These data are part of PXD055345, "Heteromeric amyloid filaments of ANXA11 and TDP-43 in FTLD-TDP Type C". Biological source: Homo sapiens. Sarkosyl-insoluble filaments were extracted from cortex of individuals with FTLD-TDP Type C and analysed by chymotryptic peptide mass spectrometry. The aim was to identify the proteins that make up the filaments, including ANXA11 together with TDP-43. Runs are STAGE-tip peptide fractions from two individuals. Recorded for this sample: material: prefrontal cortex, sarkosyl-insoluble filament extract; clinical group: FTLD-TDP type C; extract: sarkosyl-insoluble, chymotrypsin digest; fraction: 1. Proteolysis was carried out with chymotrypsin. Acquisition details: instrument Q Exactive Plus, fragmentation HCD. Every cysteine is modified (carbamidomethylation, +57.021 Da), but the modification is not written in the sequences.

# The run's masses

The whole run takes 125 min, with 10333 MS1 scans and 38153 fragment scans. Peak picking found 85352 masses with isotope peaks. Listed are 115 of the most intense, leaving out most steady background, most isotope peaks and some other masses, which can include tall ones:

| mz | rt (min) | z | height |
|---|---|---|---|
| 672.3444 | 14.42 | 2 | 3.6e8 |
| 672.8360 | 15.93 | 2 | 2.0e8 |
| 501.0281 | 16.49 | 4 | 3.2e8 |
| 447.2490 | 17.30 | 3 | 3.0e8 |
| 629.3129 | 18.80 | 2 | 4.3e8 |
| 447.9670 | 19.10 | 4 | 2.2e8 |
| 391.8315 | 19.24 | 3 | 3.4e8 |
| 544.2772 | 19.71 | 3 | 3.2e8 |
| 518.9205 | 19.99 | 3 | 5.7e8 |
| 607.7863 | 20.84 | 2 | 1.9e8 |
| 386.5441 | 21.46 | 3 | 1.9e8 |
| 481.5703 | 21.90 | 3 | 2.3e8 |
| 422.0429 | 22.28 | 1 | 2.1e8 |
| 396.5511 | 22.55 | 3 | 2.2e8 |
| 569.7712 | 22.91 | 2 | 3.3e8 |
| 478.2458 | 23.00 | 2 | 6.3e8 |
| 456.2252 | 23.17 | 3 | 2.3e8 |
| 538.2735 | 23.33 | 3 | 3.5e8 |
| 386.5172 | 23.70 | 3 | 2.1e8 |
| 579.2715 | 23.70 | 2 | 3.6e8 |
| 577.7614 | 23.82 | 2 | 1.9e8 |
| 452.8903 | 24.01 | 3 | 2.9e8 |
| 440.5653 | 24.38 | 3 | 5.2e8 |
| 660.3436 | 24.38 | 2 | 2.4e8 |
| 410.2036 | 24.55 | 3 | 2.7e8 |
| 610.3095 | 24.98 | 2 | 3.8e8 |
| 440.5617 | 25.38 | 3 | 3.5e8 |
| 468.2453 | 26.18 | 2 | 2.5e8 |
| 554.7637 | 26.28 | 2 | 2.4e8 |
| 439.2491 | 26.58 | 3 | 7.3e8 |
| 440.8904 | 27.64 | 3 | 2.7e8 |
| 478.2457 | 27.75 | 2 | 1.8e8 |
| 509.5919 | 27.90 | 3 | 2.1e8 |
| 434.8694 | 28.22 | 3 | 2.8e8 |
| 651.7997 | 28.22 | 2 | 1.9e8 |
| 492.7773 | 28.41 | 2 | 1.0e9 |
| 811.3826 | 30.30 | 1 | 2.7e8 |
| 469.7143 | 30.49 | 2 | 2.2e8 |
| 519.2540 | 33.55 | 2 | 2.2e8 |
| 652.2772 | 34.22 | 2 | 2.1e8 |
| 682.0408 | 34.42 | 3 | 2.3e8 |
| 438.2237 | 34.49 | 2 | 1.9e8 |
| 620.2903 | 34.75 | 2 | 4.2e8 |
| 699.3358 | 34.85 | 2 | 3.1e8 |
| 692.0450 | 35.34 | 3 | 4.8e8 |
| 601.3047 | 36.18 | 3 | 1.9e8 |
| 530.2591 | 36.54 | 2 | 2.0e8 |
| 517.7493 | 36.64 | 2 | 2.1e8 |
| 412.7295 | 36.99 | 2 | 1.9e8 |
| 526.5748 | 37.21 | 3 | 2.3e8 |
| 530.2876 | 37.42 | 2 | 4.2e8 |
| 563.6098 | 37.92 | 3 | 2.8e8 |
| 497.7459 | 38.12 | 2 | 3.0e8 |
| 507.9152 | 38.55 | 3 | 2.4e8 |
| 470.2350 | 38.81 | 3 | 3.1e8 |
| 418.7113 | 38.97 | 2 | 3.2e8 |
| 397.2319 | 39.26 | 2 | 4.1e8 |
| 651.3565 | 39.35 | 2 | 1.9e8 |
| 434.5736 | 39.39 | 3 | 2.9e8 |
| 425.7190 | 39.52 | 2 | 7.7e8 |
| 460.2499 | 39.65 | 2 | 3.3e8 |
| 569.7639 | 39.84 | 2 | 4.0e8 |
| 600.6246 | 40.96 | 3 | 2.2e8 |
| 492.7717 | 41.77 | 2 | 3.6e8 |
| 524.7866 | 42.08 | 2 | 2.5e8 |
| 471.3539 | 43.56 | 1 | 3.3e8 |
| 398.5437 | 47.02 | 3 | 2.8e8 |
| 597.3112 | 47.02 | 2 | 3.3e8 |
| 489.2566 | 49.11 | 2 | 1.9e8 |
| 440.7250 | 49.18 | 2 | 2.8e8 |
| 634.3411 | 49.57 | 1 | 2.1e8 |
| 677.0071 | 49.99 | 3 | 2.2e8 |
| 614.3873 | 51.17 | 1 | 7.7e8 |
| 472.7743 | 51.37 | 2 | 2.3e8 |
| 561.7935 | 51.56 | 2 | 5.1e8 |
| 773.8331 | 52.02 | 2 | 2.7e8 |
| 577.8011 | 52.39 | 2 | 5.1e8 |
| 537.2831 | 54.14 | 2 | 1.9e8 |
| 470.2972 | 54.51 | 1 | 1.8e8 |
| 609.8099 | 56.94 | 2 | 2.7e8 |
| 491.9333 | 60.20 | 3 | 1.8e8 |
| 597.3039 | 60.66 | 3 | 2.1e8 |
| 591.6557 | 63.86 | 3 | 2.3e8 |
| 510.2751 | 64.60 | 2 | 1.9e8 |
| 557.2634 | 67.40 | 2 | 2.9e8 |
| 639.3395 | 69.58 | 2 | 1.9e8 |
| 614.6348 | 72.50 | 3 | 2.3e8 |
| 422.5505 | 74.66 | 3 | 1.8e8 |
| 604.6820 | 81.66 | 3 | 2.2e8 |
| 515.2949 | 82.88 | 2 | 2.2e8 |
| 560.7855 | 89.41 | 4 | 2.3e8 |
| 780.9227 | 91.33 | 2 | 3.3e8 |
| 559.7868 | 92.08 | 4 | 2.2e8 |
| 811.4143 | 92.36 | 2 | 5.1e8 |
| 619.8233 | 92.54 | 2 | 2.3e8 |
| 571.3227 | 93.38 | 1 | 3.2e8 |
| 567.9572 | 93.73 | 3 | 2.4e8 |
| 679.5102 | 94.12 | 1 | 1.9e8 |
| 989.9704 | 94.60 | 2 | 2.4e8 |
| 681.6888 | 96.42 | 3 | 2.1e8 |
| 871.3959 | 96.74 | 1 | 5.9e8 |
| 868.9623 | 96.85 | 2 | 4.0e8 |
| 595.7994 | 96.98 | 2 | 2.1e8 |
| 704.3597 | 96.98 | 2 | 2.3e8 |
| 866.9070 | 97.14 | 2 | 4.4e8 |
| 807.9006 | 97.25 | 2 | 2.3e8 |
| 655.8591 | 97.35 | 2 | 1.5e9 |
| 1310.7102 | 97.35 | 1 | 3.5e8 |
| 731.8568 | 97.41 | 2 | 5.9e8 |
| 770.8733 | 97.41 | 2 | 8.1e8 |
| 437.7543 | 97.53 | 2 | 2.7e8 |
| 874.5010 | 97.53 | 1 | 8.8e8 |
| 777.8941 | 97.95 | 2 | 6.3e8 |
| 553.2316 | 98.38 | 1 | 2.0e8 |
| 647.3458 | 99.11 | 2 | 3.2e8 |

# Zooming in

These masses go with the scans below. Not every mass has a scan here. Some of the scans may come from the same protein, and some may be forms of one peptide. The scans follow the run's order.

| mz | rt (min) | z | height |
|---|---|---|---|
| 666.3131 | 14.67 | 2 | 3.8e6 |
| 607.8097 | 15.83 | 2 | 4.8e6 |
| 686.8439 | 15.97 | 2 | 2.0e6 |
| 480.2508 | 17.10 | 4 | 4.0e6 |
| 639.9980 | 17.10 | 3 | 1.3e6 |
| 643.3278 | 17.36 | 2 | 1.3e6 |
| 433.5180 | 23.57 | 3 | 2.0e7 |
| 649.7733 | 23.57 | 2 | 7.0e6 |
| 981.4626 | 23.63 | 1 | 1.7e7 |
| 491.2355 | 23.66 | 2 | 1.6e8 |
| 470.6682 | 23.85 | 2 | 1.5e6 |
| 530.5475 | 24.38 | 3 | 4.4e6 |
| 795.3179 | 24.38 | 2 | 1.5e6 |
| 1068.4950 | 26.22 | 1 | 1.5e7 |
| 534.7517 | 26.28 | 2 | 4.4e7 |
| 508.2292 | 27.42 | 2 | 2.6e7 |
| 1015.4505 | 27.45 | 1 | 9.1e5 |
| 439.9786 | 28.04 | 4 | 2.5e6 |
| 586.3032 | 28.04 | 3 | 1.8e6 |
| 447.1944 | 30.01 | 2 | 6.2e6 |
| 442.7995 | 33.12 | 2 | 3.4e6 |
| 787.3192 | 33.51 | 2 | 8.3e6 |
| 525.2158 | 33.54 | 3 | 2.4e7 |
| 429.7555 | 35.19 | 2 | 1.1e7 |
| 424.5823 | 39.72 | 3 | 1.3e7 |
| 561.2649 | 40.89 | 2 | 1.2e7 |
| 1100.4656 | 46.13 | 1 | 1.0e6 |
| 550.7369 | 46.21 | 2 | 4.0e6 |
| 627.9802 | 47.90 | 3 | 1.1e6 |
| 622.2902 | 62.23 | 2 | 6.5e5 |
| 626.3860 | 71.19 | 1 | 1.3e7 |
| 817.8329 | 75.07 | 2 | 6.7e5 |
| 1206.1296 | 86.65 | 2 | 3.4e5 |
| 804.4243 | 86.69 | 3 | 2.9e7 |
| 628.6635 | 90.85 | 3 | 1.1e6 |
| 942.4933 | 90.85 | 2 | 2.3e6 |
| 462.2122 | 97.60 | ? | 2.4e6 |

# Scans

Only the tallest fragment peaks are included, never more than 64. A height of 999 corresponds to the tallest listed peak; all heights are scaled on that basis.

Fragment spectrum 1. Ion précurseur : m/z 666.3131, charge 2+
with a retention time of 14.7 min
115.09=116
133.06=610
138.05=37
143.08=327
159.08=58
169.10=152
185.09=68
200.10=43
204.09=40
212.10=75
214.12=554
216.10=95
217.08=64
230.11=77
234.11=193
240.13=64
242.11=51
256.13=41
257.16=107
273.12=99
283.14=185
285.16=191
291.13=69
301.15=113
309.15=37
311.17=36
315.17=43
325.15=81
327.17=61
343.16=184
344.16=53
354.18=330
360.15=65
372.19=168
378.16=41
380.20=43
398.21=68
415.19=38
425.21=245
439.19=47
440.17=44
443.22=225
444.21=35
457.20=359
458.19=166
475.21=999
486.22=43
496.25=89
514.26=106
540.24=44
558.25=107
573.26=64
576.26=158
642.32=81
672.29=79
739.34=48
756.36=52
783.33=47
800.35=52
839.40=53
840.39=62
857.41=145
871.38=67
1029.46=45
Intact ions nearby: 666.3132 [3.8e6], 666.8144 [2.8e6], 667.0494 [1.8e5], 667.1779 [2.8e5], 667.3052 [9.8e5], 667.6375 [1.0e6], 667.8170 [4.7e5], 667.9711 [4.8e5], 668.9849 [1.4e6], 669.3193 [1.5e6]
Matched peaks: y1 +N at 133.06 | y2 +T at 234.11 | y3 +G at 291.13 | y4 +S at 378.16 | y5 +P at 475.21 | y6 +T at 576.26 | b2 +AA at 143.08 | b3 +A at 214.12 | b4 +A at 285.16 | b5 +S at 372.19 | b6 +A at 443.22 | b7 +A at 514.26 | b8 +Q at 642.32 | b9 +N at 756.36 | b10 +T at 857.41 | y2-H2O at 216.10 | y2-NH3 at 217.08 | y3-H2O at 273.12 | y4-H2O at 360.15 | y5-H2O at 457.20 | y5-NH3 at 458.19 | y6-H2O at 558.25 | y7-H2O at 672.29 | y8-H2O at 800.35 | y9-H2O at 871.38 | y11-H2O at 1029.46 | b5-H2O at 354.18 | b6-H2O at 425.21 | b7-H2O at 496.25 | b9-NH3 at 739.34 | b10-H2O at 839.40 | b10-NH3 at 840.39 | a2 at 115.09 | a4 at 257.16 | internal AS at 159.08 | internal PS at 185.09 | internal AQ at 200.10 | internal AAS-H2O at 212.10 | internal AAS at 230.11 | internal PSG at 242.11 | internal AAAS at 301.15 | internal TPSG at 343.16 | internal QNT at 344.16
Call: AAAASAAQNTPSGTN
Estimated probability: 0.99

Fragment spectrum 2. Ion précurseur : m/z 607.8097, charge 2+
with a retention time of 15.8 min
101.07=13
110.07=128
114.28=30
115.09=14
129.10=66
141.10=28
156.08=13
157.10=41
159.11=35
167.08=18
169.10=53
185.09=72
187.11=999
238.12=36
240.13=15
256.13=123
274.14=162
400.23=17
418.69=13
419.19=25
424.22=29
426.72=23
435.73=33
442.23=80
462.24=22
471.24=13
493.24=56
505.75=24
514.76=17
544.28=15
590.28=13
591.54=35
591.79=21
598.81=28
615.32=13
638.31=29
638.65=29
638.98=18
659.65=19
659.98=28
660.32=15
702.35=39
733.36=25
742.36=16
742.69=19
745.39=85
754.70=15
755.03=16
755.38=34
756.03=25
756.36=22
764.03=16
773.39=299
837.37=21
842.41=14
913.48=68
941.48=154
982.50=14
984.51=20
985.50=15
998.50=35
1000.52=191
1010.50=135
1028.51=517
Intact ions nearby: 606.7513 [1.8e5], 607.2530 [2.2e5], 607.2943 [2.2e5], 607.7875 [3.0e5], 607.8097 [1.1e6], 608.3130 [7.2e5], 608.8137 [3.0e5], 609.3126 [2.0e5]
Matched peaks: y3 +SPA at 274.14 | y5 +PA at 442.23 | b2 +SV at 187.11 | b4 +GR at 400.23 | b6 +QS at 615.32 | b7 +S at 702.35 | b8 +A at 773.39 | b9^2 +P at 435.73 | b10 +A at 941.48 | b10^2 at 471.24 | b11 +S at 1028.51 | b11^2 at 514.76 | y3-H2O at 256.13 | y5-H2O at 424.22 | b2-H2O at 169.10 | b8-H2O at 755.38 | b8-NH3 at 756.36 | b9-H2O^2 at 426.72 | b10-H2O^2 at 462.24 | b11-H2O at 1010.50 | b11-H2O^2 at 505.75 | a2 at 159.11 | a8 at 745.39 | a10 at 913.48 | a11 at 1000.52 | p-H2O^2 at 598.81 | internal VG-CO at 129.10 | internal VG at 157.10 | internal SP-H2O at 167.08 | internal SP at 185.09 | internal APA at 240.13 | Q immonium at 101.07
Call: SVGRQSSAPASPA
Estimated probability: 0.99

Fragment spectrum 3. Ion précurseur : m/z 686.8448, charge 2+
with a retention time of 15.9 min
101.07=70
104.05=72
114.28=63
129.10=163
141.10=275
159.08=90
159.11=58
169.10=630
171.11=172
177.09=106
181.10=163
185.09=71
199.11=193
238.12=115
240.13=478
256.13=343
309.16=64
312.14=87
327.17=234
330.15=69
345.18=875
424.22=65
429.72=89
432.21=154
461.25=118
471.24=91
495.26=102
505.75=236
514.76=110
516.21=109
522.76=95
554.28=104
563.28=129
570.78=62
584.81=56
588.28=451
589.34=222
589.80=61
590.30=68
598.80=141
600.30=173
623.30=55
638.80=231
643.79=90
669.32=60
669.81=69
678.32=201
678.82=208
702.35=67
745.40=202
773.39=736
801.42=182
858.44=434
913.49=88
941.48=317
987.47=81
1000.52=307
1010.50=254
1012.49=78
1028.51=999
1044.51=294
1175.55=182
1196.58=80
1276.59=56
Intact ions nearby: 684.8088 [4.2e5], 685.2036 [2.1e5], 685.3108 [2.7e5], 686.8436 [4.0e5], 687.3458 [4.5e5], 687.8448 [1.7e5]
Compared with scan 2, this peptide measures about 158.07 Da heavier. Shared peaks include scan 2's b7, b8, b10, b10^2, b11 and b11^2. Moved by the same mass: that scan's y3 to 432.21 (y5 here), y5 to 600.30 (y7 here).
Matched peaks: y2 +AS at 177.09 | y4 +PA at 345.18 | y5 +S at 432.21 | y7 +PA at 600.30 | b7 at 702.35 | b8 +A at 773.39 | b10 +PA at 941.48 | b10^2 at 471.24 | b11 +S at 1028.51 | b11^2 at 514.76 | b12^2 +P at 563.28 | b13^2 +A at 598.80 | y2-H2O at 159.08 | y4-H2O at 327.17 | b2-H2O at 169.10 | b11-H2O at 1010.50 | b11-H2O^2 at 505.75 | b12-H2O^2 at 554.28 | b13-H2O^2 at 589.80 | a2 at 159.11 | a8 at 745.40 | a10 at 913.49 | a11 at 1000.52 | p-NH3^2 at 678.32 | internal SP at 185.09 | internal SAP-H2O at 238.12 | internal APA at 240.13 | internal SAP at 256.13 | internal PASPA at 424.22 | Q immonium at 101.07 | b13-H2O^2 M+1 at 590.30 | p-NH3^2 M+1 at 678.82
Call: SVGRQSSAPASPAAS
Estimated probability: 0.90

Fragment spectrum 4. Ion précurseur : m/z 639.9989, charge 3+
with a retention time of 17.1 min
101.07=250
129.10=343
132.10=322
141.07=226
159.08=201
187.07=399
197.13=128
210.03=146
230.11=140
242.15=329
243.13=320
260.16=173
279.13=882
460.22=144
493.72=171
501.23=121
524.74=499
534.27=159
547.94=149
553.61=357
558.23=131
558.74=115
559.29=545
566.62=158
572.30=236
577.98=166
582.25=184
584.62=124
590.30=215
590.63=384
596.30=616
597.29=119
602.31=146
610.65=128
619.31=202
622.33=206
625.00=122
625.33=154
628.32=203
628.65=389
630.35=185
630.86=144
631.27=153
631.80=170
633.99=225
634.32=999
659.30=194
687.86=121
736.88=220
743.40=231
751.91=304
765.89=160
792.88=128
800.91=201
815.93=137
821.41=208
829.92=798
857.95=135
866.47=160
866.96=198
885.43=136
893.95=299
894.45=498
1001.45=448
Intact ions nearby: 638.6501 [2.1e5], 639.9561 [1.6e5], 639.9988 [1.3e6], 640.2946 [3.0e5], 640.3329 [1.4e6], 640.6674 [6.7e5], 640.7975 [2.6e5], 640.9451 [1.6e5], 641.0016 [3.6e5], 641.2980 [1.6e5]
Matched peaks: y1 +L at 132.10 | y2 +Q at 260.16 | y5 +MAQ at 590.30 | y10^2 at 630.35 | y11^2 +D at 687.86 | y12^2 +K at 751.91 | y13^2 +Q at 815.93 | y14^2 +T at 866.47 | y14^3 at 577.98 | b2 +AD at 187.07 | b6 at 659.30 | b13^2 at 765.89 | b14^2 +Q at 829.92 | b15^2 +Q at 893.95 | y2-H2O at 242.15 | y2-NH3 at 243.13 | y12-NH3^2 at 743.40 | y14-NH3^2 at 857.95 | b14-NH3^2 at 821.41 | b15-NH3^2 at 885.43 | a2 at 159.08 | p-H2O^3 at 633.99 | p-NH3^3 at 634.32 | Q immonium at 101.07 | y14^2 M+1 at 866.96 | b15^2 M+1 at 894.45
Call: ADTQKDKEQKRMAQQL
Estimated probability: 0.99

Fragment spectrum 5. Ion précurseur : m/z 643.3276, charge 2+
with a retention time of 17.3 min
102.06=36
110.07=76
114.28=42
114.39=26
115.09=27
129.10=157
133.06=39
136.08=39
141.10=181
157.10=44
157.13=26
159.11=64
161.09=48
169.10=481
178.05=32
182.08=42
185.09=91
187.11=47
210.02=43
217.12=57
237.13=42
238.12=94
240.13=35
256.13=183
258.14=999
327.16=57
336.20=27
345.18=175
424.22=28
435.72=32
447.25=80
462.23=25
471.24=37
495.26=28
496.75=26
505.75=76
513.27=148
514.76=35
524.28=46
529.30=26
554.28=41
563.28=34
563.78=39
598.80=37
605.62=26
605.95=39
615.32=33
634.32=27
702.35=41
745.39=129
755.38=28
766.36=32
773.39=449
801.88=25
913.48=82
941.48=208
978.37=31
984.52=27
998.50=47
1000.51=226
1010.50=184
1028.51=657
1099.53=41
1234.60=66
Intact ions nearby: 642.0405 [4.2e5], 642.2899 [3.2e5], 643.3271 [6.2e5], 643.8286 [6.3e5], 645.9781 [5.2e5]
Against scan 2, the neutral mass is about 71.04 Da heavier. The peaks in common include that scan's b6, b7, b8, b9^2, b10, b10^2, b11 and b11^2. Moved by the same mass: scan 2's y3 to 345.18 (y4 here), y5 to 513.27 (y6 here).
Matched peaks: y2 +AA at 161.09 | y3 +P at 258.14 | y4 +S at 345.18 | y6 +PA at 513.27 | b2 +SV at 187.11 | b6 at 615.32 | b7 +S at 702.35 | b8 +A at 773.39 | b9^2 +P at 435.72 | b10 +A at 941.48 | b10^2 at 471.24 | b11 +S at 1028.51 | b11^2 at 514.76 | b12^2 +P at 563.28 | b13^2 +A at 598.80 | y3-H2O at 240.13 | y4-H2O at 327.16 | y6-H2O at 495.26 | b2-H2O at 169.10 | b8-H2O at 755.38 | b10-H2O^2 at 462.23 | b11-H2O at 1010.50 | b11-H2O^2 at 505.75 | b12-H2O^2 at 554.28 | a2 at 159.11 | a8 at 745.39 | a10 at 913.48 | a11 at 1000.51 | p-H2O^2 at 634.32 | internal VG-CO at 129.10 | internal VG at 157.10 | internal SP at 185.09 | internal SAP-H2O at 238.12 | internal SAP at 256.13 | internal PASPA at 424.22 | b12^2 M+1 at 563.78
Call: SVGRQSSAPASPAA
Estimated probability: 0.99

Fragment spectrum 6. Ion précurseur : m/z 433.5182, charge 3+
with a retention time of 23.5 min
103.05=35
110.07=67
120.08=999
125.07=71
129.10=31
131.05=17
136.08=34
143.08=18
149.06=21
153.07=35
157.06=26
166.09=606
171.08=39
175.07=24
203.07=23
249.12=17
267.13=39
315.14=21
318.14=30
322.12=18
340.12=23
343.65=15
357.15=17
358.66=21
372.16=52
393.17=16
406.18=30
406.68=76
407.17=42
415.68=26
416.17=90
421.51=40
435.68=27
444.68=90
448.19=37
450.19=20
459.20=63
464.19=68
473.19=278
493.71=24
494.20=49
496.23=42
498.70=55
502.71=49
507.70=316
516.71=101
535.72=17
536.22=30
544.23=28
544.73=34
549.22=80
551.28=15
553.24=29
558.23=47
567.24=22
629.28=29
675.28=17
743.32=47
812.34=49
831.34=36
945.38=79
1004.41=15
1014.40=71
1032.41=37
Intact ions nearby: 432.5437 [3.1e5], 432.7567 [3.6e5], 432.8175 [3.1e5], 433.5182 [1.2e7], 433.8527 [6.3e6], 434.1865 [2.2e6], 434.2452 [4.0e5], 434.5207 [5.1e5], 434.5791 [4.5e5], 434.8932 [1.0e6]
Matched peaks: y1 +F at 166.09 | y2 +T at 267.13 | b2 +SD at 203.07 | b3 +H at 340.12 | b4 +R at 496.23 | b6^2 +YG at 358.66 | b7 +D at 831.34 | b7^2 at 416.17 | b8^2 +G at 444.68 | b9 +G at 945.38 | b9^2 at 473.19 | b10 +S at 1032.41 | b10^2 at 516.71 | b11^2 +T at 567.24 | y2-H2O at 249.12 | y4-H2O at 393.17 | b3-H2O at 322.12 | b7-H2O^2 at 407.17 | b8-H2O^2 at 435.68 | b9-H2O^2 at 464.19 | b10-H2O at 1014.40 | b10-H2O^2 at 507.70 | b11-H2O^2 at 558.23 | a2 at 175.07 | H immonium at 110.07 | F immonium at 120.08 | Y immonium at 136.08
Call: SDHRYGDGGSTF
Estimated probability: 0.99

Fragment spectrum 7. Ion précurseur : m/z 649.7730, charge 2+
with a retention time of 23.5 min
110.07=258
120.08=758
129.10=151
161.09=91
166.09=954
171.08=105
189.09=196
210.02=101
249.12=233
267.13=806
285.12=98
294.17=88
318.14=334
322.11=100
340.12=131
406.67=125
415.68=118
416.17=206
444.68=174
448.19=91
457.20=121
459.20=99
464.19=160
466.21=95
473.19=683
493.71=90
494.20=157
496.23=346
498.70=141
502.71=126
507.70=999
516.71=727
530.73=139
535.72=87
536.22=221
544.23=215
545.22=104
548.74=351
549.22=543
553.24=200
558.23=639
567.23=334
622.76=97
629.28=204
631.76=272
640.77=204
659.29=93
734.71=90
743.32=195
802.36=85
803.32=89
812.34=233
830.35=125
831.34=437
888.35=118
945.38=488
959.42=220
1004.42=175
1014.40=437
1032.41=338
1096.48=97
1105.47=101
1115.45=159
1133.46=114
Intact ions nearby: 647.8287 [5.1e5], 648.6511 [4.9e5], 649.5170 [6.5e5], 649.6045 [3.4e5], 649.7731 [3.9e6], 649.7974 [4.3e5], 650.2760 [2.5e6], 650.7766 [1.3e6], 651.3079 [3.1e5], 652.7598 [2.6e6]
Same neutral mass as scan 6, at another charge and at about the same time. The peaks in common include that scan's b8^2, b9, b9^2, b10, b10^2, b11^2, y1 and y2.
Matched peaks: y1 +F at 166.09 | y2 +T at 267.13 | y8 at 803.32 | y9 +R at 959.42 | y10 +H at 1096.48 | y10^2 at 548.74 | b3 +SDH at 340.12 | b4 +R at 496.23 | b5 +Y at 659.29 | b7 +GD at 831.34 | b7^2 at 416.17 | b8 +G at 888.35 | b8^2 at 444.68 | b9 +G at 945.38 | b9^2 at 473.19 | b10 +S at 1032.41 | b10^2 at 516.71 | b11 +T at 1133.46 | b11^2 at 567.23 | y2-H2O at 249.12 | b3-H2O at 322.11 | b9-H2O^2 at 464.19 | b10-H2O at 1014.40 | b10-H2O^2 at 507.70 | b11-H2O at 1115.45 | b11-H2O^2 at 558.23 | a10 at 1004.42 | a11 at 1105.47 | p-H2O^2 at 640.77 | internal ST-CO at 161.09 | internal ST-H2O at 171.08 | internal ST at 189.09 | internal HR at 294.17 | H immonium at 110.07 | F immonium at 120.08
Call: SDHRYGDGGSTF
Estimated probability: 0.99

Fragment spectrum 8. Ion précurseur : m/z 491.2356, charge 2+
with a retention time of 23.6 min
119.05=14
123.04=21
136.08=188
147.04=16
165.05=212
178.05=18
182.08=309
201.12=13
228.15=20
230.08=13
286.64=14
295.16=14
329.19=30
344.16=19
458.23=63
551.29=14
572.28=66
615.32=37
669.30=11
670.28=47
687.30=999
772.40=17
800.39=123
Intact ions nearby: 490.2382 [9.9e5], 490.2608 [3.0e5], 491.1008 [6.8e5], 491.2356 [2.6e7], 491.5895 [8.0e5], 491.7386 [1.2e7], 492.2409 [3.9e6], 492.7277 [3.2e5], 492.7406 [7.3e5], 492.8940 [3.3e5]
Matched peaks: y1 +Y at 182.08 | y2 +I at 295.16 | b2 +RA at 228.15 | b3 +T at 329.19 | b4 +E at 458.23 | b5 +N at 572.28 | b5^2 at 286.64 | b6 +D at 687.30 | b6^2 at 344.16 | b7 +I at 800.39 | b6-H2O at 669.30 | b6-NH3 at 670.28 | a7 at 772.40 | internal ND at 230.08 | Y immonium at 136.08
Call: RATENDIY
Estimated probability: 0.99

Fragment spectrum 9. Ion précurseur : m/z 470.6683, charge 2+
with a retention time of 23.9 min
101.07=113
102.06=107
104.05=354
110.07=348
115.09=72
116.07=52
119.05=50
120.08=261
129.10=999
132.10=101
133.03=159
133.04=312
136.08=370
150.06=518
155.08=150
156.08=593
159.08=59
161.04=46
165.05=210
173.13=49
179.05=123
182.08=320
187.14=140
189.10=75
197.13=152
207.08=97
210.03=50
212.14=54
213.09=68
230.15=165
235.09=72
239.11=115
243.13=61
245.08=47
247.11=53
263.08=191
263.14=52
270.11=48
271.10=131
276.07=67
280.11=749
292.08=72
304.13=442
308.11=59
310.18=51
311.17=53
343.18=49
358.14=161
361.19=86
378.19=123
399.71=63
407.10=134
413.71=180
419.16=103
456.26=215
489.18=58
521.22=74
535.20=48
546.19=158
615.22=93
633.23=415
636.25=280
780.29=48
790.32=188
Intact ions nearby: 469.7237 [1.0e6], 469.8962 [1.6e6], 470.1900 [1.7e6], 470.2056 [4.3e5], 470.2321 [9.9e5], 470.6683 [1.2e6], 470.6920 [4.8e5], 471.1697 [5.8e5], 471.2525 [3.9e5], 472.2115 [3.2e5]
Matched peaks: y1 +H at 156.08 | y2 +D at 271.10 | y3 +S at 358.14 | y4 +M at 489.18 | y5 +G at 546.19 | y6 +S at 633.23 | y7 +F at 780.29 | b2 +CF at 308.11 | y6-H2O at 615.22 | a1 at 133.04 | a2 at 280.11 | M immonium at 104.05 | H immonium at 110.07 | F immonium at 120.08
Call: CFSGMSDH
Estimated probability: 0.99

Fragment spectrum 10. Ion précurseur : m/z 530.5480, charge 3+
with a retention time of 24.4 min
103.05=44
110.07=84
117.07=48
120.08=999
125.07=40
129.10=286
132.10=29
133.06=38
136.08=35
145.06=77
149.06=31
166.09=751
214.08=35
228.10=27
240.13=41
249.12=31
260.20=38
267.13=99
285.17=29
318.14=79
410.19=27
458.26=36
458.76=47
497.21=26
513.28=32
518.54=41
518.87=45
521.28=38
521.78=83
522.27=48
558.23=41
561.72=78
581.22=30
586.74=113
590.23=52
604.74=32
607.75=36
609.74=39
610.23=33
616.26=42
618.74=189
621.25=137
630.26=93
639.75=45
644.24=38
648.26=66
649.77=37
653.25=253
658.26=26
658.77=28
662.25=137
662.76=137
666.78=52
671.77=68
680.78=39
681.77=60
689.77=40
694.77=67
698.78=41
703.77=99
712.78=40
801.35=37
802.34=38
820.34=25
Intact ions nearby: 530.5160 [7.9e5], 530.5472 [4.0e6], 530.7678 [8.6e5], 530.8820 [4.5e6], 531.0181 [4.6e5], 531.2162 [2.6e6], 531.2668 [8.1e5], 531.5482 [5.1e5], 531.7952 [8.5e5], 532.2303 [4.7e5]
Against scan 6, the neutral mass is about 291.09 Da heavier. The peaks in common include that scan's y1 and y2. Moved by the same mass, divided by the ion's charge: scan 6's b7^2 to 561.72 (b10^2 here), b8^2 to 590.23 (b11^2 here), b9^2 to 618.74 (b12^2 here), b10^2 to 662.25 (b13^2 here), b11^2 to 712.78 (b14^2 here).
Matched peaks: y1 +F at 166.09 | y2 +T at 267.13 | y12^2 at 649.77 | b2 +SG at 145.06 | b10^2 at 561.72 | b11^2 +G at 590.23 | b12^2 +G at 618.74 | b13^2 +S at 662.25 | b14^2 +T at 712.78 | y2-H2O at 249.12 | b3-CH4SO at 228.10 | b11-H2O^2 at 581.22 | b12-H2O^2 at 609.74 | b12-NH3^2 at 610.23 | b13-H2O^2 at 653.25 | b14-H2O^2 at 703.77 | a2 at 117.07 | H immonium at 110.07 | F immonium at 120.08 | Y immonium at 136.08
Call: SGM(ox)SDHRYGDGGSTF
Estimated probability: 0.99

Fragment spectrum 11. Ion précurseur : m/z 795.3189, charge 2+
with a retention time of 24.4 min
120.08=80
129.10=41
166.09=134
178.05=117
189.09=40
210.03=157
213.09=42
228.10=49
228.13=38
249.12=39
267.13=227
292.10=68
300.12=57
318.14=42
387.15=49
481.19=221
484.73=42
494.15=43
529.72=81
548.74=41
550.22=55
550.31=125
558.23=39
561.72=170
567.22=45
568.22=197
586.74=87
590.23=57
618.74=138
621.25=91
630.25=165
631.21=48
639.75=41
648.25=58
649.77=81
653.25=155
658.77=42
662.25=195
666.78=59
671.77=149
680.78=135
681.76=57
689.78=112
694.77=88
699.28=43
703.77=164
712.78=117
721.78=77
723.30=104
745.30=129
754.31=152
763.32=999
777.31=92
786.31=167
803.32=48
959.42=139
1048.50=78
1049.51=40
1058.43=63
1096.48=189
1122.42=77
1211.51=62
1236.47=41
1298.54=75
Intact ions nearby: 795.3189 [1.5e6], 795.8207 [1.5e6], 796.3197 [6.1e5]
Same neutral mass as scan 10, in a different charge state and at about the same time. Recurring here: that scan's b10^2, b11^2, b12^2, b13^2, b14^2, y1, y2 and y12^2.
Matched peaks: y1 +F at 166.09 | y2 +T at 267.13 | y8 at 803.32 | y9 +R at 959.42 | y10 +H at 1096.48 | y10^2 at 548.74 | y11 +D at 1211.51 | y12 +S at 1298.54 | y12^2 at 649.77 | b3 +SGM(ox) at 292.10 | b5 +SD at 494.15 | b6 +H at 631.21 | b10 at 1122.42 | b10^2 at 561.72 | b11^2 +G at 590.23 | b12 +G at 1236.47 | b12^2 at 618.74 | b13^2 +S at 662.25 | b14^2 +T at 712.78 | y2-H2O at 249.12 | b3-CH4SO at 228.10 | b6-CH4SO at 567.22 | b10-CH4SO at 1058.43 | b13-H2O^2 at 653.25 | b14-H2O^2 at 703.77 | p-CH4SO^2 at 763.32 | p-H2O^2 at 786.31 | F immonium at 120.08
Call: SGM(ox)SDHRYGDGGSTF
Estimated probability: 0.99

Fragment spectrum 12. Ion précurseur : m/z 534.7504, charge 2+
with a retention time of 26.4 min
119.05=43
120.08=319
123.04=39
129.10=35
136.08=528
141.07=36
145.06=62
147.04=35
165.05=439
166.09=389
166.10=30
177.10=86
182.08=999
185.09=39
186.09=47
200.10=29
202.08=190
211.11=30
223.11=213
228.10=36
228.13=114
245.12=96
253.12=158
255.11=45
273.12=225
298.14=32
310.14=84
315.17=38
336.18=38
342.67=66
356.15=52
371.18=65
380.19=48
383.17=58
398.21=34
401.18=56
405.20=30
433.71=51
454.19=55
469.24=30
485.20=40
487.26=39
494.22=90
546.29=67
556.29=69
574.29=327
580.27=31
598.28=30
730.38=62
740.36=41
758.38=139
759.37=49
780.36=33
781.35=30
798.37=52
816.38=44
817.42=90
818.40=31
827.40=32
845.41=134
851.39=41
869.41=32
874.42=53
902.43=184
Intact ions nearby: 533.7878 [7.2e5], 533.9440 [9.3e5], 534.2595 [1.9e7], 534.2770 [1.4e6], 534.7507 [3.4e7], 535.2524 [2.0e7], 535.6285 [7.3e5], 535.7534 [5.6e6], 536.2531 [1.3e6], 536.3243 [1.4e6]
Matched peaks: y1 +Y at 182.08 | y2 +A at 253.12 | y3 +G at 310.14 | y5 +SG at 454.19 | b2 +LN at 228.13 | b3 +S at 315.17 | b10 at 816.38 | b2-NH3 at 211.11 | b3-NH3 at 298.14 | b4-H2O at 398.21 | b5-H2O at 469.24 | b7-NH3 at 598.28 | b10-H2O at 798.37 | b11-H2O at 869.41 | internal GGA at 186.09 | internal AGA at 200.10 | internal SGG at 202.08 | internal GASG at 273.12 | Y immonium at 136.08
Call: LNSTAGASGGAY
Estimated probability: 0.99
Looks chimeric with: SRVSGSPSSGF (2+), giving y1 at 166.09 | y2 at 223.11 | b5 at 487.26 | y5 at 494.22 | b6 at 574.29 | b8 at 758.38 | b9 at 845.41 | b10 at 902.43

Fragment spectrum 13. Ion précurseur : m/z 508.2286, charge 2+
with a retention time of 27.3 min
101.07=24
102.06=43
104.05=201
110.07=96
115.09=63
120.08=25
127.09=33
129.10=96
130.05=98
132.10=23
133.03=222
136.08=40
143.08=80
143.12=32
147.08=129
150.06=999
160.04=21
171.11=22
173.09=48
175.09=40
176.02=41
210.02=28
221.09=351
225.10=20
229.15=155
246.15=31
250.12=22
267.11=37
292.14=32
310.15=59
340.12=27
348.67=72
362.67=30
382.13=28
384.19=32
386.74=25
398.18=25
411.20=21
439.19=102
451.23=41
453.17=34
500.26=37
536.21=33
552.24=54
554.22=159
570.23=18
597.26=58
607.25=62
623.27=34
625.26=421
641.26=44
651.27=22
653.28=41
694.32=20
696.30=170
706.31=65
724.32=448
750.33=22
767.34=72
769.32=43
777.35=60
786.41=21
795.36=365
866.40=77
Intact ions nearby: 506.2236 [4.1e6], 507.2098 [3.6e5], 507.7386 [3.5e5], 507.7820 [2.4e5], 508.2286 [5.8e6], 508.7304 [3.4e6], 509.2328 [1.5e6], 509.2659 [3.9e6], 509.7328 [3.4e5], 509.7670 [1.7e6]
Matched peaks: y1 +M at 150.06 | y2 +A at 221.09 | y3 +A at 292.14 | b2 +AT at 173.09 | b3 +H at 310.15 | b4 +E at 439.19 | b5 +D at 554.22 | b6 +A at 625.26 | b7 +V at 724.32 | b7^2 at 362.67 | b8 +A at 795.36 | b8^2 at 398.18 | b9 +A at 866.40 | b5-H2O at 536.21 | b6-H2O at 607.25 | b8-H2O at 777.35 | a6 at 597.26 | internal AA-CO at 115.09 | internal AA at 143.08 | internal AV-CO at 143.12 | internal AV at 171.11 | internal HE at 267.11 | internal HED at 382.13 | internal HEDA at 453.17 | E immonium at 102.06 | M immonium at 104.05 | H immonium at 110.07
Call: ATHEDAVAAM
Estimated probability: 0.99

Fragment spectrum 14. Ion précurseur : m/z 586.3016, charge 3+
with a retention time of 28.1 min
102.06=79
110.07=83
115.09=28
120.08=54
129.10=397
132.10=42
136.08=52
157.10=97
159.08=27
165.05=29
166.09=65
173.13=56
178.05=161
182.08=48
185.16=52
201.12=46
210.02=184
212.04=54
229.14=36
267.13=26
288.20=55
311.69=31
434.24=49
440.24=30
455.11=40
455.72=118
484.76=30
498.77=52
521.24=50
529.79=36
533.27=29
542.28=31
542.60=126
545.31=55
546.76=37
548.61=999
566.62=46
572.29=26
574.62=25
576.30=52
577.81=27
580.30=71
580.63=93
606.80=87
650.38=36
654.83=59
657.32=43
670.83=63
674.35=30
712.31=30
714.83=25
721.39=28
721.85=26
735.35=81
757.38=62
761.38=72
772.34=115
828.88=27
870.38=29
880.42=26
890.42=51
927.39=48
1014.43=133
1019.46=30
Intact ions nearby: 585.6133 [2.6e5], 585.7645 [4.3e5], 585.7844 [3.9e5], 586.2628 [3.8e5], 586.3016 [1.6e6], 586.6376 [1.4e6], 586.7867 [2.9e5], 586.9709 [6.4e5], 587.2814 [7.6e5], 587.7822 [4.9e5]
Matched peaks: y1 +L at 132.10 | y2 +R at 288.20 | y4 +QE at 545.31 | y5 +E at 674.35 | y6 +S at 761.38 | y7 +E at 890.42 | y8 +E at 1019.46 | y13^2 at 757.38 | b4^2 at 229.14 | b8^2 at 434.24 | b10^2 +ES at 542.28 | b11^2 +E at 606.80 | b12^2 +Q at 670.83 | b13^2 +E at 735.35 | y5-NH3 at 657.32 | b4-NH3 at 440.24 | b6-NH3 at 650.38 | b10-H2O^2 at 533.27 | p-H2O^3 at 580.30 | p-NH3^3 at 580.63 | E immonium at 102.06
Call: SRGRPLAEESEQERL
Estimated probability: 0.99

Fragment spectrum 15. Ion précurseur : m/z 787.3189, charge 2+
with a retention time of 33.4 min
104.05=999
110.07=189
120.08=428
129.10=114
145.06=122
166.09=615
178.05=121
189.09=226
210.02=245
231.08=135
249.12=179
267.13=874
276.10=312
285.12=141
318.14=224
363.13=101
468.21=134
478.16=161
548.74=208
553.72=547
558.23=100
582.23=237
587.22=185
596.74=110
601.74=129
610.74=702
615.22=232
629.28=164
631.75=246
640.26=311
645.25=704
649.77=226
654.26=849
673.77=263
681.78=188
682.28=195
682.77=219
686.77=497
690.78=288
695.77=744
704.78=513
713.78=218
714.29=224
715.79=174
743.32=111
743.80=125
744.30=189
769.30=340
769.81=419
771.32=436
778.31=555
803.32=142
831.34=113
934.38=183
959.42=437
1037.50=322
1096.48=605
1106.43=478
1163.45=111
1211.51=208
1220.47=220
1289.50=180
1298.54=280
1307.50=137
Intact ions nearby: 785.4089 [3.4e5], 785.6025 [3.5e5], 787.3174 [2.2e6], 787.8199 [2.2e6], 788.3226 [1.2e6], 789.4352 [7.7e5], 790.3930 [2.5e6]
Relative to scan 10, the neutral mass is about 16.00 Da lighter. Recurring here: that scan's b2, y1, y2 and y12^2. Moved by the same mass, divided by the ion's charge: that scan's b10^2 to 553.72, b11^2 to 582.23, b12^2 to 610.74, b13^2 to 654.26, b14^2 to 704.78.
Matched peaks: y1 +F at 166.09 | y2 +T at 267.13 | y5 +GGS at 468.21 | y7 +GD at 640.26 | y8 +Y at 803.32 | y9 +R at 959.42 | y10 +H at 1096.48 | y10^2 at 548.74 | y11 +D at 1211.51 | y12 +S at 1298.54 | y12^2 at 649.77 | y14^2 +GM at 743.80 | b2 +SG at 145.06 | b3 +M at 276.10 | b4 +S at 363.13 | b5 +D at 478.16 | b6 +H at 615.22 | b7 +R at 771.32 | b8 +Y at 934.38 | b10 +GD at 1106.43 | b10^2 at 553.72 | b11 +G at 1163.45 | b11^2 at 582.23 | b12 +G at 1220.47 | b12^2 at 610.74 | b13 +S at 1307.50 | b13^2 at 654.26 | b14^2 +T at 704.78 | y2-H2O at 249.12 | b12-H2O^2 at 601.74 | b13-H2O at 1289.50 | b13-H2O^2 at 645.25 | b14-H2O^2 at 695.77 | a6 at 587.22 | p-H2O^2 at 778.31 | internal ST at 189.09 | M immonium at 104.05 | H immonium at 110.07 | F immonium at 120.08 | y14^2 M+1 at 744.30
Call: SGMSDHRYGDGGSTF
Estimated probability: 0.99

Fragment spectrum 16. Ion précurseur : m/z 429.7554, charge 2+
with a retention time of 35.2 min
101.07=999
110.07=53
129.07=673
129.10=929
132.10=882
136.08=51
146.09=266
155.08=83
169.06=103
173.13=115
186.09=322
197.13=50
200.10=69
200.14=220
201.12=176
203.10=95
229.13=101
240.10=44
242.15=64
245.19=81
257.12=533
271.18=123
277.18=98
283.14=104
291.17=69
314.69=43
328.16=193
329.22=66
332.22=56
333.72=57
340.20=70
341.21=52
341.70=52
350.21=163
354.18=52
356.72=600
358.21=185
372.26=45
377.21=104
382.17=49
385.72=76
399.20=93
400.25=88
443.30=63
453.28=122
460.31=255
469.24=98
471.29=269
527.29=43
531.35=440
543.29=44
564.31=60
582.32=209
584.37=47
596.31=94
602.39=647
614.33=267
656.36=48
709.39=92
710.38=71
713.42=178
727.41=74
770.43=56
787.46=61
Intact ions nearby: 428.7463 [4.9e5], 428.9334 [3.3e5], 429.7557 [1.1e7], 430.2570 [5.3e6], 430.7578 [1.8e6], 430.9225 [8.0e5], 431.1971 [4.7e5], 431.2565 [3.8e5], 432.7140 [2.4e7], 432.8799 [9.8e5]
Matched peaks: y1 +L at 132.10 | y2 +L at 245.19 | y3 +S at 332.22 | y4 +K at 460.31 | y5 +A at 531.35 | y6 +A at 602.39 | y8 +GQ at 787.46 | b2 +AG at 129.07 | b3 +Q at 257.12 | b4 +A at 328.16 | b5 +A at 399.20 | b6 +K at 527.29 | b7 +S at 614.33 | b8 +L at 727.41 | y6-H2O at 584.37 | y7-NH3 at 713.42 | y7-H2O^2 at 356.72 | y8-NH3 at 770.43 | y8-NH3^2 at 385.72 | b3-NH3 at 240.10 | b5-NH3 at 382.17 | b7-H2O at 596.31 | b8-H2O at 709.39 | b8-NH3 at 710.38 | a2 at 101.07 | a3 at 229.13 | internal SL-CO at 173.13 | internal GQ at 186.09 | internal QA at 200.10 | internal AK at 200.14 | internal SL at 201.12 | internal AAK at 271.18 | internal KSL at 329.22 | internal AAKS at 358.21 | internal AKSL at 400.25
Call: AGQAAKSLL
Estimated probability: 0.99

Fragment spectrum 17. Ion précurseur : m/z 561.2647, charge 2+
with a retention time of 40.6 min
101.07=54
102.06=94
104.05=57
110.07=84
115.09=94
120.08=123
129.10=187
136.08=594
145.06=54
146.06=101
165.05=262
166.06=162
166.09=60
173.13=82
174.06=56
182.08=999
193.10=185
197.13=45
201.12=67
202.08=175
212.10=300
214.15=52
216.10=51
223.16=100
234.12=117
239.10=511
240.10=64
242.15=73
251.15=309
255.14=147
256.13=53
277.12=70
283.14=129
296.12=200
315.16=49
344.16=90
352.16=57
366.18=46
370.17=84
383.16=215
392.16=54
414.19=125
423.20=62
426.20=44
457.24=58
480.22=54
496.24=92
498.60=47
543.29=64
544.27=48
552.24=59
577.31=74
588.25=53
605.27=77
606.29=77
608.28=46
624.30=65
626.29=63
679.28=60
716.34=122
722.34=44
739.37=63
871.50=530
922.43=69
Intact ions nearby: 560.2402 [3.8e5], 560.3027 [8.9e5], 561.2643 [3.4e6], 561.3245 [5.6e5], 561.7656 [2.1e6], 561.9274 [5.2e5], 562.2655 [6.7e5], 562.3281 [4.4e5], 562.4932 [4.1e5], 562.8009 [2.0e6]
Matched peaks: y1 +Y at 182.08 | y2 +G at 239.10 | y3 +G at 296.12 | y4 +S at 383.16 | y5 +L at 496.24 | y6 +Q at 624.30 | b3 +GGP at 212.10 | b4 +A at 283.14 | b5 +S at 370.17 | b7 +QQ at 626.29 | b8 +L at 739.37 | y6-H2O at 606.29 | b5-H2O at 352.16 | b6-H2O at 480.22 | b7-H2O at 608.28 | b8-NH3 at 722.34 | b11-H2O at 922.43 | a4 at 255.14 | internal SG at 145.06 | internal LS-CO at 173.13 | internal LS at 201.12 | internal SGG at 202.08 | internal QL-CO at 214.15 | internal SQ at 216.10 | internal QL at 242.15 | internal PAS at 256.13 | internal LSGG at 315.16 | internal SQQ at 344.16 | internal SQQL at 457.24 | Q immonium at 101.07 | Y immonium at 136.08
Call: GGPASQQLSGGY
Estimated probability: 0.99

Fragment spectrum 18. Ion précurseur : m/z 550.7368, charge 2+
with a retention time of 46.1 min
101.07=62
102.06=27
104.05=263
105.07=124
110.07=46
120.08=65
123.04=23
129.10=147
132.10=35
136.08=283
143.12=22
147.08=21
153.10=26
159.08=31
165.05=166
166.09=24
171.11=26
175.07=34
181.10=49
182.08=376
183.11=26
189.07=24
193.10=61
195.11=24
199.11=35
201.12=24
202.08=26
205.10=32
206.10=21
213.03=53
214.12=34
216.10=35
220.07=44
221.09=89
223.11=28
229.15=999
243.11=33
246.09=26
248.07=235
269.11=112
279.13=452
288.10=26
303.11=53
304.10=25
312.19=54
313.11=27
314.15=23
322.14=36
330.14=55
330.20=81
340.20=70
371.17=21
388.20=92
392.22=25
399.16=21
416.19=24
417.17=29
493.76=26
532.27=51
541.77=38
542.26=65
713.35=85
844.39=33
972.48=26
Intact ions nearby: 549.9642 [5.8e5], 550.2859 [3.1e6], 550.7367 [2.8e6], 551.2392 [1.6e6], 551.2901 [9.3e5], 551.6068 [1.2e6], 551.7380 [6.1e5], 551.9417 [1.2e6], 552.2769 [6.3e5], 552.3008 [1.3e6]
Matched peaks: y1 +Y at 182.08 | y2 +S at 269.11 | b3 +GGM at 246.09 | b4 +G at 303.11 | b5 +L at 416.19 | a5 at 388.20 | internal SNQ at 330.14 | internal SNQS at 417.17 | Q immonium at 101.07 | M immonium at 104.05 | Y immonium at 136.08
Call: GGMGLSNQSSY
Estimated probability: 0.85
Competing matches: something else (prob. 0.15)

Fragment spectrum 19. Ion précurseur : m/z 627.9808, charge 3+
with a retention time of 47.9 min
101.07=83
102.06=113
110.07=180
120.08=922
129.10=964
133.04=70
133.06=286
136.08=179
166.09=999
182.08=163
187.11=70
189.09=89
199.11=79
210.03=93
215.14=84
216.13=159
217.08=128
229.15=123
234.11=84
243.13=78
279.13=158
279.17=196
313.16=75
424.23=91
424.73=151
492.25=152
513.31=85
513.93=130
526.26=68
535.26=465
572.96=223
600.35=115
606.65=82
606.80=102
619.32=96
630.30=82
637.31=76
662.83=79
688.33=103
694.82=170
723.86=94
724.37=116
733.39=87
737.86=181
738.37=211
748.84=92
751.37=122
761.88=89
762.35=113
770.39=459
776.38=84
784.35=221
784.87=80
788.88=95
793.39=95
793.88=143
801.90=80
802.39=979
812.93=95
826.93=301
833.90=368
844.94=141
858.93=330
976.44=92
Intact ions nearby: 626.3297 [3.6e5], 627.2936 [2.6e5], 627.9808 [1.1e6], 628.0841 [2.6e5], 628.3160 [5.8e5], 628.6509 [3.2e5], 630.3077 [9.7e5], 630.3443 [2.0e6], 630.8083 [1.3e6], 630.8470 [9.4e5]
Matched peaks: y1 +F at 166.09 | y2 +L at 279.17 | y12^2 at 776.38 | y13^2 +D at 833.90 | b2 +SK at 216.13 | b10^2 at 606.80 | b11^2 +Y at 688.33 | b12^2 +V at 737.86 | b13^2 +E at 802.39 | b14^2 +L at 858.93 | y13-CH4SO^2 at 801.90 | b2-NH3 at 199.11 | b3-H2O at 313.16 | b13-H2O^2 at 793.39 | b13-NH3^2 at 793.88 | p-CH4SO^3 at 606.65 | internal EL-CO at 215.14 | internal EL at 243.13 | Q immonium at 101.07 | E immonium at 102.06 | H immonium at 110.07 | F immonium at 120.08 | Y immonium at 136.08 | b12^2 M+1 at 738.37
Call: SKDKANM(ox)QHRYVELF
Estimated probability: 0.98

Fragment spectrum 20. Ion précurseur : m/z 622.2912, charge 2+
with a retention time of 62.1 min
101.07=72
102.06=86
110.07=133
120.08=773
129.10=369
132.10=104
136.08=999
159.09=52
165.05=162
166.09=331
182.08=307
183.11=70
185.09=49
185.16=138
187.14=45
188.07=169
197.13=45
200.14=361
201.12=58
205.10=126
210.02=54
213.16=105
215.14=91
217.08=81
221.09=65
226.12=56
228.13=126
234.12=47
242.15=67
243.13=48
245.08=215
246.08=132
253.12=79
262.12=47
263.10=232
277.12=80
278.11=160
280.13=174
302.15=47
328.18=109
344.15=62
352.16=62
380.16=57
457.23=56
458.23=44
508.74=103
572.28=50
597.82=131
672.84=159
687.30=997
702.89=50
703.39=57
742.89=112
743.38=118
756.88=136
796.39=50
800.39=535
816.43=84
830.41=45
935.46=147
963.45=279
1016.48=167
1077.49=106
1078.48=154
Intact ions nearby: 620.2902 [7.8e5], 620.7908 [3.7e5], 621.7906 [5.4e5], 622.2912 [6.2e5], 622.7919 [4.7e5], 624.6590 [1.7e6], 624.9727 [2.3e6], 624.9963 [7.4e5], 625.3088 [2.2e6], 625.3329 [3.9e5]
Matched peaks: y1 +F at 166.09 | y2 +N at 280.13 | b4 at 458.23 | b5 +N at 572.28 | b6 +D at 687.30 | b6^2 at 344.15 | b7 +I at 800.39 | b8 +Y at 963.45 | b9 +N at 1077.49 | y2-H2O at 262.12 | y2-NH3 at 263.10 | a8 at 935.46 | internal YN at 278.11 | E immonium at 102.06 | F immonium at 120.08 | Y immonium at 136.08
Call: RATENDIYNF at M+1
Estimated probability: 0.99

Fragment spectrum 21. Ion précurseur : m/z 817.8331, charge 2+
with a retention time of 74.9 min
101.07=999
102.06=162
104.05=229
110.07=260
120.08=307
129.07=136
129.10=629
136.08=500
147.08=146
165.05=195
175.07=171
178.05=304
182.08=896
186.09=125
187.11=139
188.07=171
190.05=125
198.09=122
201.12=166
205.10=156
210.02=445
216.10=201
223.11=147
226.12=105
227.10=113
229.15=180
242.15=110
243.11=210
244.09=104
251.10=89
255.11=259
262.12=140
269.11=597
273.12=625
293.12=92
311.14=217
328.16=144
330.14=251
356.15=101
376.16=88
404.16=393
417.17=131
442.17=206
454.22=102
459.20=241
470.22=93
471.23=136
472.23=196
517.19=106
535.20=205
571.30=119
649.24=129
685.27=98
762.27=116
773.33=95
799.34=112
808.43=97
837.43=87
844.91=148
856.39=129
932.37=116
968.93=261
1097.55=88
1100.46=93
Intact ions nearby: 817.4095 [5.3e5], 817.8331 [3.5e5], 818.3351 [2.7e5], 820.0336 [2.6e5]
Matched peaks: y1 +Y at 182.08 | y2 +S at 269.11 | y3 +S at 356.15 | y11 at 1100.46 | b3 +GSQ at 273.12 | b4 +M at 404.16 | b5 +M at 535.20 | b7 +GG at 649.24 | y2-H2O at 251.10 | b3-H2O at 255.11 | b5-H2O at 517.19 | b8-H2O at 762.27 | internal SNQ at 330.14 | internal SNQS at 417.17 | Q immonium at 101.07 | M immonium at 104.05 | Y immonium at 136.08
Call: GSQMMGGMGLSNQSSY
Estimated probability: 0.99

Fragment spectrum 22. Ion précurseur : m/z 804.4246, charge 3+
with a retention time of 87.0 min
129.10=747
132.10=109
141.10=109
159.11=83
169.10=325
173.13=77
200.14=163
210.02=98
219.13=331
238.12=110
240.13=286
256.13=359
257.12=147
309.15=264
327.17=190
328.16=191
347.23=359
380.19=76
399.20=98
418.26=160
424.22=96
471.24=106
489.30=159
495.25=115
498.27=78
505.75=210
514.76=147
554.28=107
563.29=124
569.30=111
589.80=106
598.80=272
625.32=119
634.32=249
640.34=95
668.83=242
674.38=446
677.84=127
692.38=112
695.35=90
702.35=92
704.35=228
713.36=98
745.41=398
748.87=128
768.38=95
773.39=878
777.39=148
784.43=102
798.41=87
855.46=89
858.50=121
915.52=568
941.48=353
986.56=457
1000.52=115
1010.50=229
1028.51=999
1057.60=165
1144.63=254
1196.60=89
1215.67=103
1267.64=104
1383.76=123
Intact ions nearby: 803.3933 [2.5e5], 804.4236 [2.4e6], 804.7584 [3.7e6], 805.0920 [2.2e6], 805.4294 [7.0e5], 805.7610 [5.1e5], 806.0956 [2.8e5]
Against scan 3, this peptide measures about 1038.58 Da heavier. Shared peaks include scan 3's b7, b8, b10, b10^2, b11, b11^2, b12^2 and b13^2. Shifted by that mass: that scan's y2 to 1215.67 (y14 here), y4 to 1383.76 (y16 here).
Matched peaks: y1 +L at 132.10 | y2 +S at 219.13 | y3 +K at 347.23 | y4 +A at 418.26 | y5 +A at 489.30 | y7 +GQ at 674.38 | y8 +A at 745.41 | y9 +L at 858.50 | y10 +G at 915.52 | y11 +A at 986.56 | y12 +A at 1057.60 | y13 +S at 1144.63 | y14 +A at 1215.67 | y16 +PA at 1383.76 | y16^2 at 692.38 | y20^2 at 855.46 | b7 at 702.35 | b8 +A at 773.39 | b10 +PA at 941.48 | b10^2 at 471.24 | b11 +S at 1028.51 | b11^2 at 514.76 | b12^2 +P at 563.29 | b13 +A at 1196.60 | b13^2 at 598.80 | b14 +A at 1267.64 | b14^2 at 634.32 | b15^2 +S at 677.84 | b16^2 +A at 713.36 | b17^2 +A at 748.87 | b18^2 +G at 777.39 | b2-H2O at 169.10 | b11-H2O at 1010.50 | b11-H2O^2 at 505.75 | b12-H2O^2 at 554.28 | b13-H2O^2 at 589.80 | b14-H2O^2 at 625.32 | b15-H2O^2 at 668.83 | b16-H2O^2 at 704.35 | b18-H2O^2 at 768.38 | a2 at 159.11 | a11 at 1000.52 | internal AK at 200.14 | internal SAP-H2O at 238.12 | internal APA at 240.13 | internal SAP at 256.13 | internal AGQ at 257.12 | internal SAPA at 327.17 | internal AGQA at 328.16 | internal PASPA at 424.22 | internal PASPAA at 495.25
Call: SVGRQSSAPASPAASAAGLAGQAAKSL
Estimated probability: 0.99

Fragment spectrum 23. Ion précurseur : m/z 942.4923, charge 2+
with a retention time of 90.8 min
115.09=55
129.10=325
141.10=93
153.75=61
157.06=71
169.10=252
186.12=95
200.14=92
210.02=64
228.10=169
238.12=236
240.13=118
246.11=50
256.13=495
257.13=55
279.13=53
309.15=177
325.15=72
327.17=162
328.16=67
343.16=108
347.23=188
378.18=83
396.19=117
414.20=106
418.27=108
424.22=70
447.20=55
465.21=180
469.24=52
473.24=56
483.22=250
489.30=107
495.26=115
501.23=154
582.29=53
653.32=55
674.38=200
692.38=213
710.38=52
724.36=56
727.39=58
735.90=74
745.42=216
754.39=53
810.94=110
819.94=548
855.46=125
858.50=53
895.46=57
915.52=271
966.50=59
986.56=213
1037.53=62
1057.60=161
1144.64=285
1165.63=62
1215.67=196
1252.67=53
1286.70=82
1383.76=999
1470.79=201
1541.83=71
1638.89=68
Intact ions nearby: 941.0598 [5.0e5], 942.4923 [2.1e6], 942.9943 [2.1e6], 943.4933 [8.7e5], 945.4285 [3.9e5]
Relative to scan 22, the neutral mass is about 527.28 Da lighter. Recurring here: that scan's y10, y11, y12, y13, y14, y16, y16^2 and y20^2. Moved by the same mass: scan 22's b8 to 246.11 (b3 here), b10 to 414.20 (b5 here), b11 to 501.23 (b6 here).
Matched peaks: y3 +KSL at 347.23 | y4 +A at 418.27 | y5 +A at 489.30 | y7 +GQ at 674.38 | y8 +A at 745.42 | y9 +L at 858.50 | y10 +G at 915.52 | y11 +A at 986.56 | y12 +A at 1057.60 | y13 +S at 1144.64 | y14 +A at 1215.67 | y15 +A at 1286.70 | y16 +P at 1383.76 | y16^2 at 692.38 | y17 +S at 1470.79 | y17^2 at 735.90 | y18 +A at 1541.83 | y19 +P at 1638.89 | y19^2 at 819.94 | y20^2 +A at 855.46 | b3 +SSA at 246.11 | b4 +P at 343.16 | b5 +A at 414.20 | b6 +S at 501.23 | y19-H2O^2 at 810.94 | b2-H2O at 157.06 | b3-H2O at 228.10 | b4-H2O at 325.15 | b5-H2O at 396.19 | b6-H2O at 483.22 | a6 at 473.24 | internal AP-CO at 141.10 | internal AP at 169.10 | internal AK at 200.14 | internal SAP-H2O at 238.12 | internal APA at 240.13 | internal SAP at 256.13 | internal SAPA at 327.17 | internal AGQA at 328.16 | internal PASPA at 424.22 | internal PAASAA at 469.24 | internal PASPAA at 495.26
Call: SSAPASPAASAAGLAGQAAKSL
Estimated probability: 0.99

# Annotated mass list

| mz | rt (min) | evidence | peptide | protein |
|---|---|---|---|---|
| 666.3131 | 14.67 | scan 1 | AAAASAAQNTPSGTN | CELF1 |
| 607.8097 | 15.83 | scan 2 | SVGRQSSAPASPA | CAMK2G (or a close relative) |
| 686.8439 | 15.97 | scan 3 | SVGRQSSAPASPAAS | CAMK2G (or a close relative) |
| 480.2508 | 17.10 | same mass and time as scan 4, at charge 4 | ADTQKDKEQKRMAQQL | CELF1 |
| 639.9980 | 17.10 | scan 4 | ADTQKDKEQKRMAQQL | CELF1 |
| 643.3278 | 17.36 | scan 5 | SVGRQSSAPASPAA | CAMK2G (or a close relative) |
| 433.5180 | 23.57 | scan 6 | SDHRYGDGGSTF | HNRNPH1 |
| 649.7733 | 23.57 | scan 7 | SDHRYGDGGSTF | HNRNPH1 |
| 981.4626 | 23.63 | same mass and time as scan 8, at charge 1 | RATENDIY | HNRNPH1 (or a close relative) |
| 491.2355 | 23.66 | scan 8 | RATENDIY | HNRNPH1 (or a close relative) |
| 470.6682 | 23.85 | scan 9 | CFSGMSDH | HNRNPH1 (or a close relative) |
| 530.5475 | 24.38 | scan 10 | SGM(ox)SDHRYGDGGSTF | HNRNPH1 |
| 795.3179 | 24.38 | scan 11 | SGM(ox)SDHRYGDGGSTF | HNRNPH1 |
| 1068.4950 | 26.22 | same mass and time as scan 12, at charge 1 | LNSTAGASGGAY | HNRNPH1 (or a close relative) |
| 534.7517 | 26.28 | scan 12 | LNSTAGASGGAY | HNRNPH1 (or a close relative) |
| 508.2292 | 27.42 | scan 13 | ATHEDAVAAM | HNRNPH1 (or a close relative) |
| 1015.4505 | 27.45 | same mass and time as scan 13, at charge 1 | ATHEDAVAAM | HNRNPH1 (or a close relative) |
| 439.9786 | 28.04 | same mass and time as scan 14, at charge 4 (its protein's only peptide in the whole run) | SRGRPLAEESEQERL | SLC35F6 (rests on one peptide) |
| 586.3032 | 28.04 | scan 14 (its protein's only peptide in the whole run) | SRGRPLAEESEQERL | SLC35F6 (rests on one peptide) |
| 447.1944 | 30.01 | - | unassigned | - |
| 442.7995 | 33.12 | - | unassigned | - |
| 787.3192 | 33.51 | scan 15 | SGMSDHRYGDGGSTF | HNRNPH1 |
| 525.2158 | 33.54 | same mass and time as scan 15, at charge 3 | SGMSDHRYGDGGSTF | HNRNPH1 |
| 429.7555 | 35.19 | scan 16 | AGQAAKSLL | CAMK2G (or a close relative) |
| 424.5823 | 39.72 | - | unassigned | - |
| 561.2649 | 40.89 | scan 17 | GGPASQQLSGGY | HNRNPH1 (or a close relative) |
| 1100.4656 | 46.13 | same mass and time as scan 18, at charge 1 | GGMGLSNQSSY | HNRNPH1 (or a close relative) |
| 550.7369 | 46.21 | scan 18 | GGMGLSNQSSY | HNRNPH1 (or a close relative) |
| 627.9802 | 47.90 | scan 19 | SKDKANM(ox)QHRYVELF | HNRNPH1 |
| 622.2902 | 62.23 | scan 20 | RATENDIYNF at M+1 | HNRNPH1 (or a close relative) |
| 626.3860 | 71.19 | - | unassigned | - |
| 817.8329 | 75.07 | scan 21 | GSQMMGGMGLSNQSSY | HNRNPH1 (or a close relative) |
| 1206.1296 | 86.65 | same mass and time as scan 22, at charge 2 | SVGRQSSAPASPAASAAGLAGQAAKSL | CAMK2G (or a close relative) |
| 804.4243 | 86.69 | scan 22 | SVGRQSSAPASPAASAAGLAGQAAKSL | CAMK2G (or a close relative) |
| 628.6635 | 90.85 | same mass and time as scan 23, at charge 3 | SSAPASPAASAAGLAGQAAKSL | CAMK2G (or a close relative) |
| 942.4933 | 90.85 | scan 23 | SSAPASPAASAAGLAGQAAKSL | CAMK2G (or a close relative) |
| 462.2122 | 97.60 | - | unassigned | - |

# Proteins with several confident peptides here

- Scans 1 and 4: 2 peptides of CUGBP Elav-like family member 1 (CELF1, Q92879). These scans cover residues 186-201 and 268-282 of its 486 residues.
- Scans 2, 3, 5, 16, 22 and 23: 6 peptides of Isoform 6 of Calcium/calmodulin-dependent protein kinase type II subunit gamma (CAMK2G, Q13555-6). These scans cover residues 315-342 of its 588 residues. Each could also come from a close relative.
- Scans 6, 7, 8, 9, 10, 11, 12, 13, 15, 17, 18, 19, 20 and 21: 11 peptides of Heterogeneous nuclear ribonucleoprotein H (HNRNPH1, P31943). These scans cover residues 267-283, 299-308, 336-372 and 393-420 of its 449 residues. 8 of the peptides could also come from a close relative.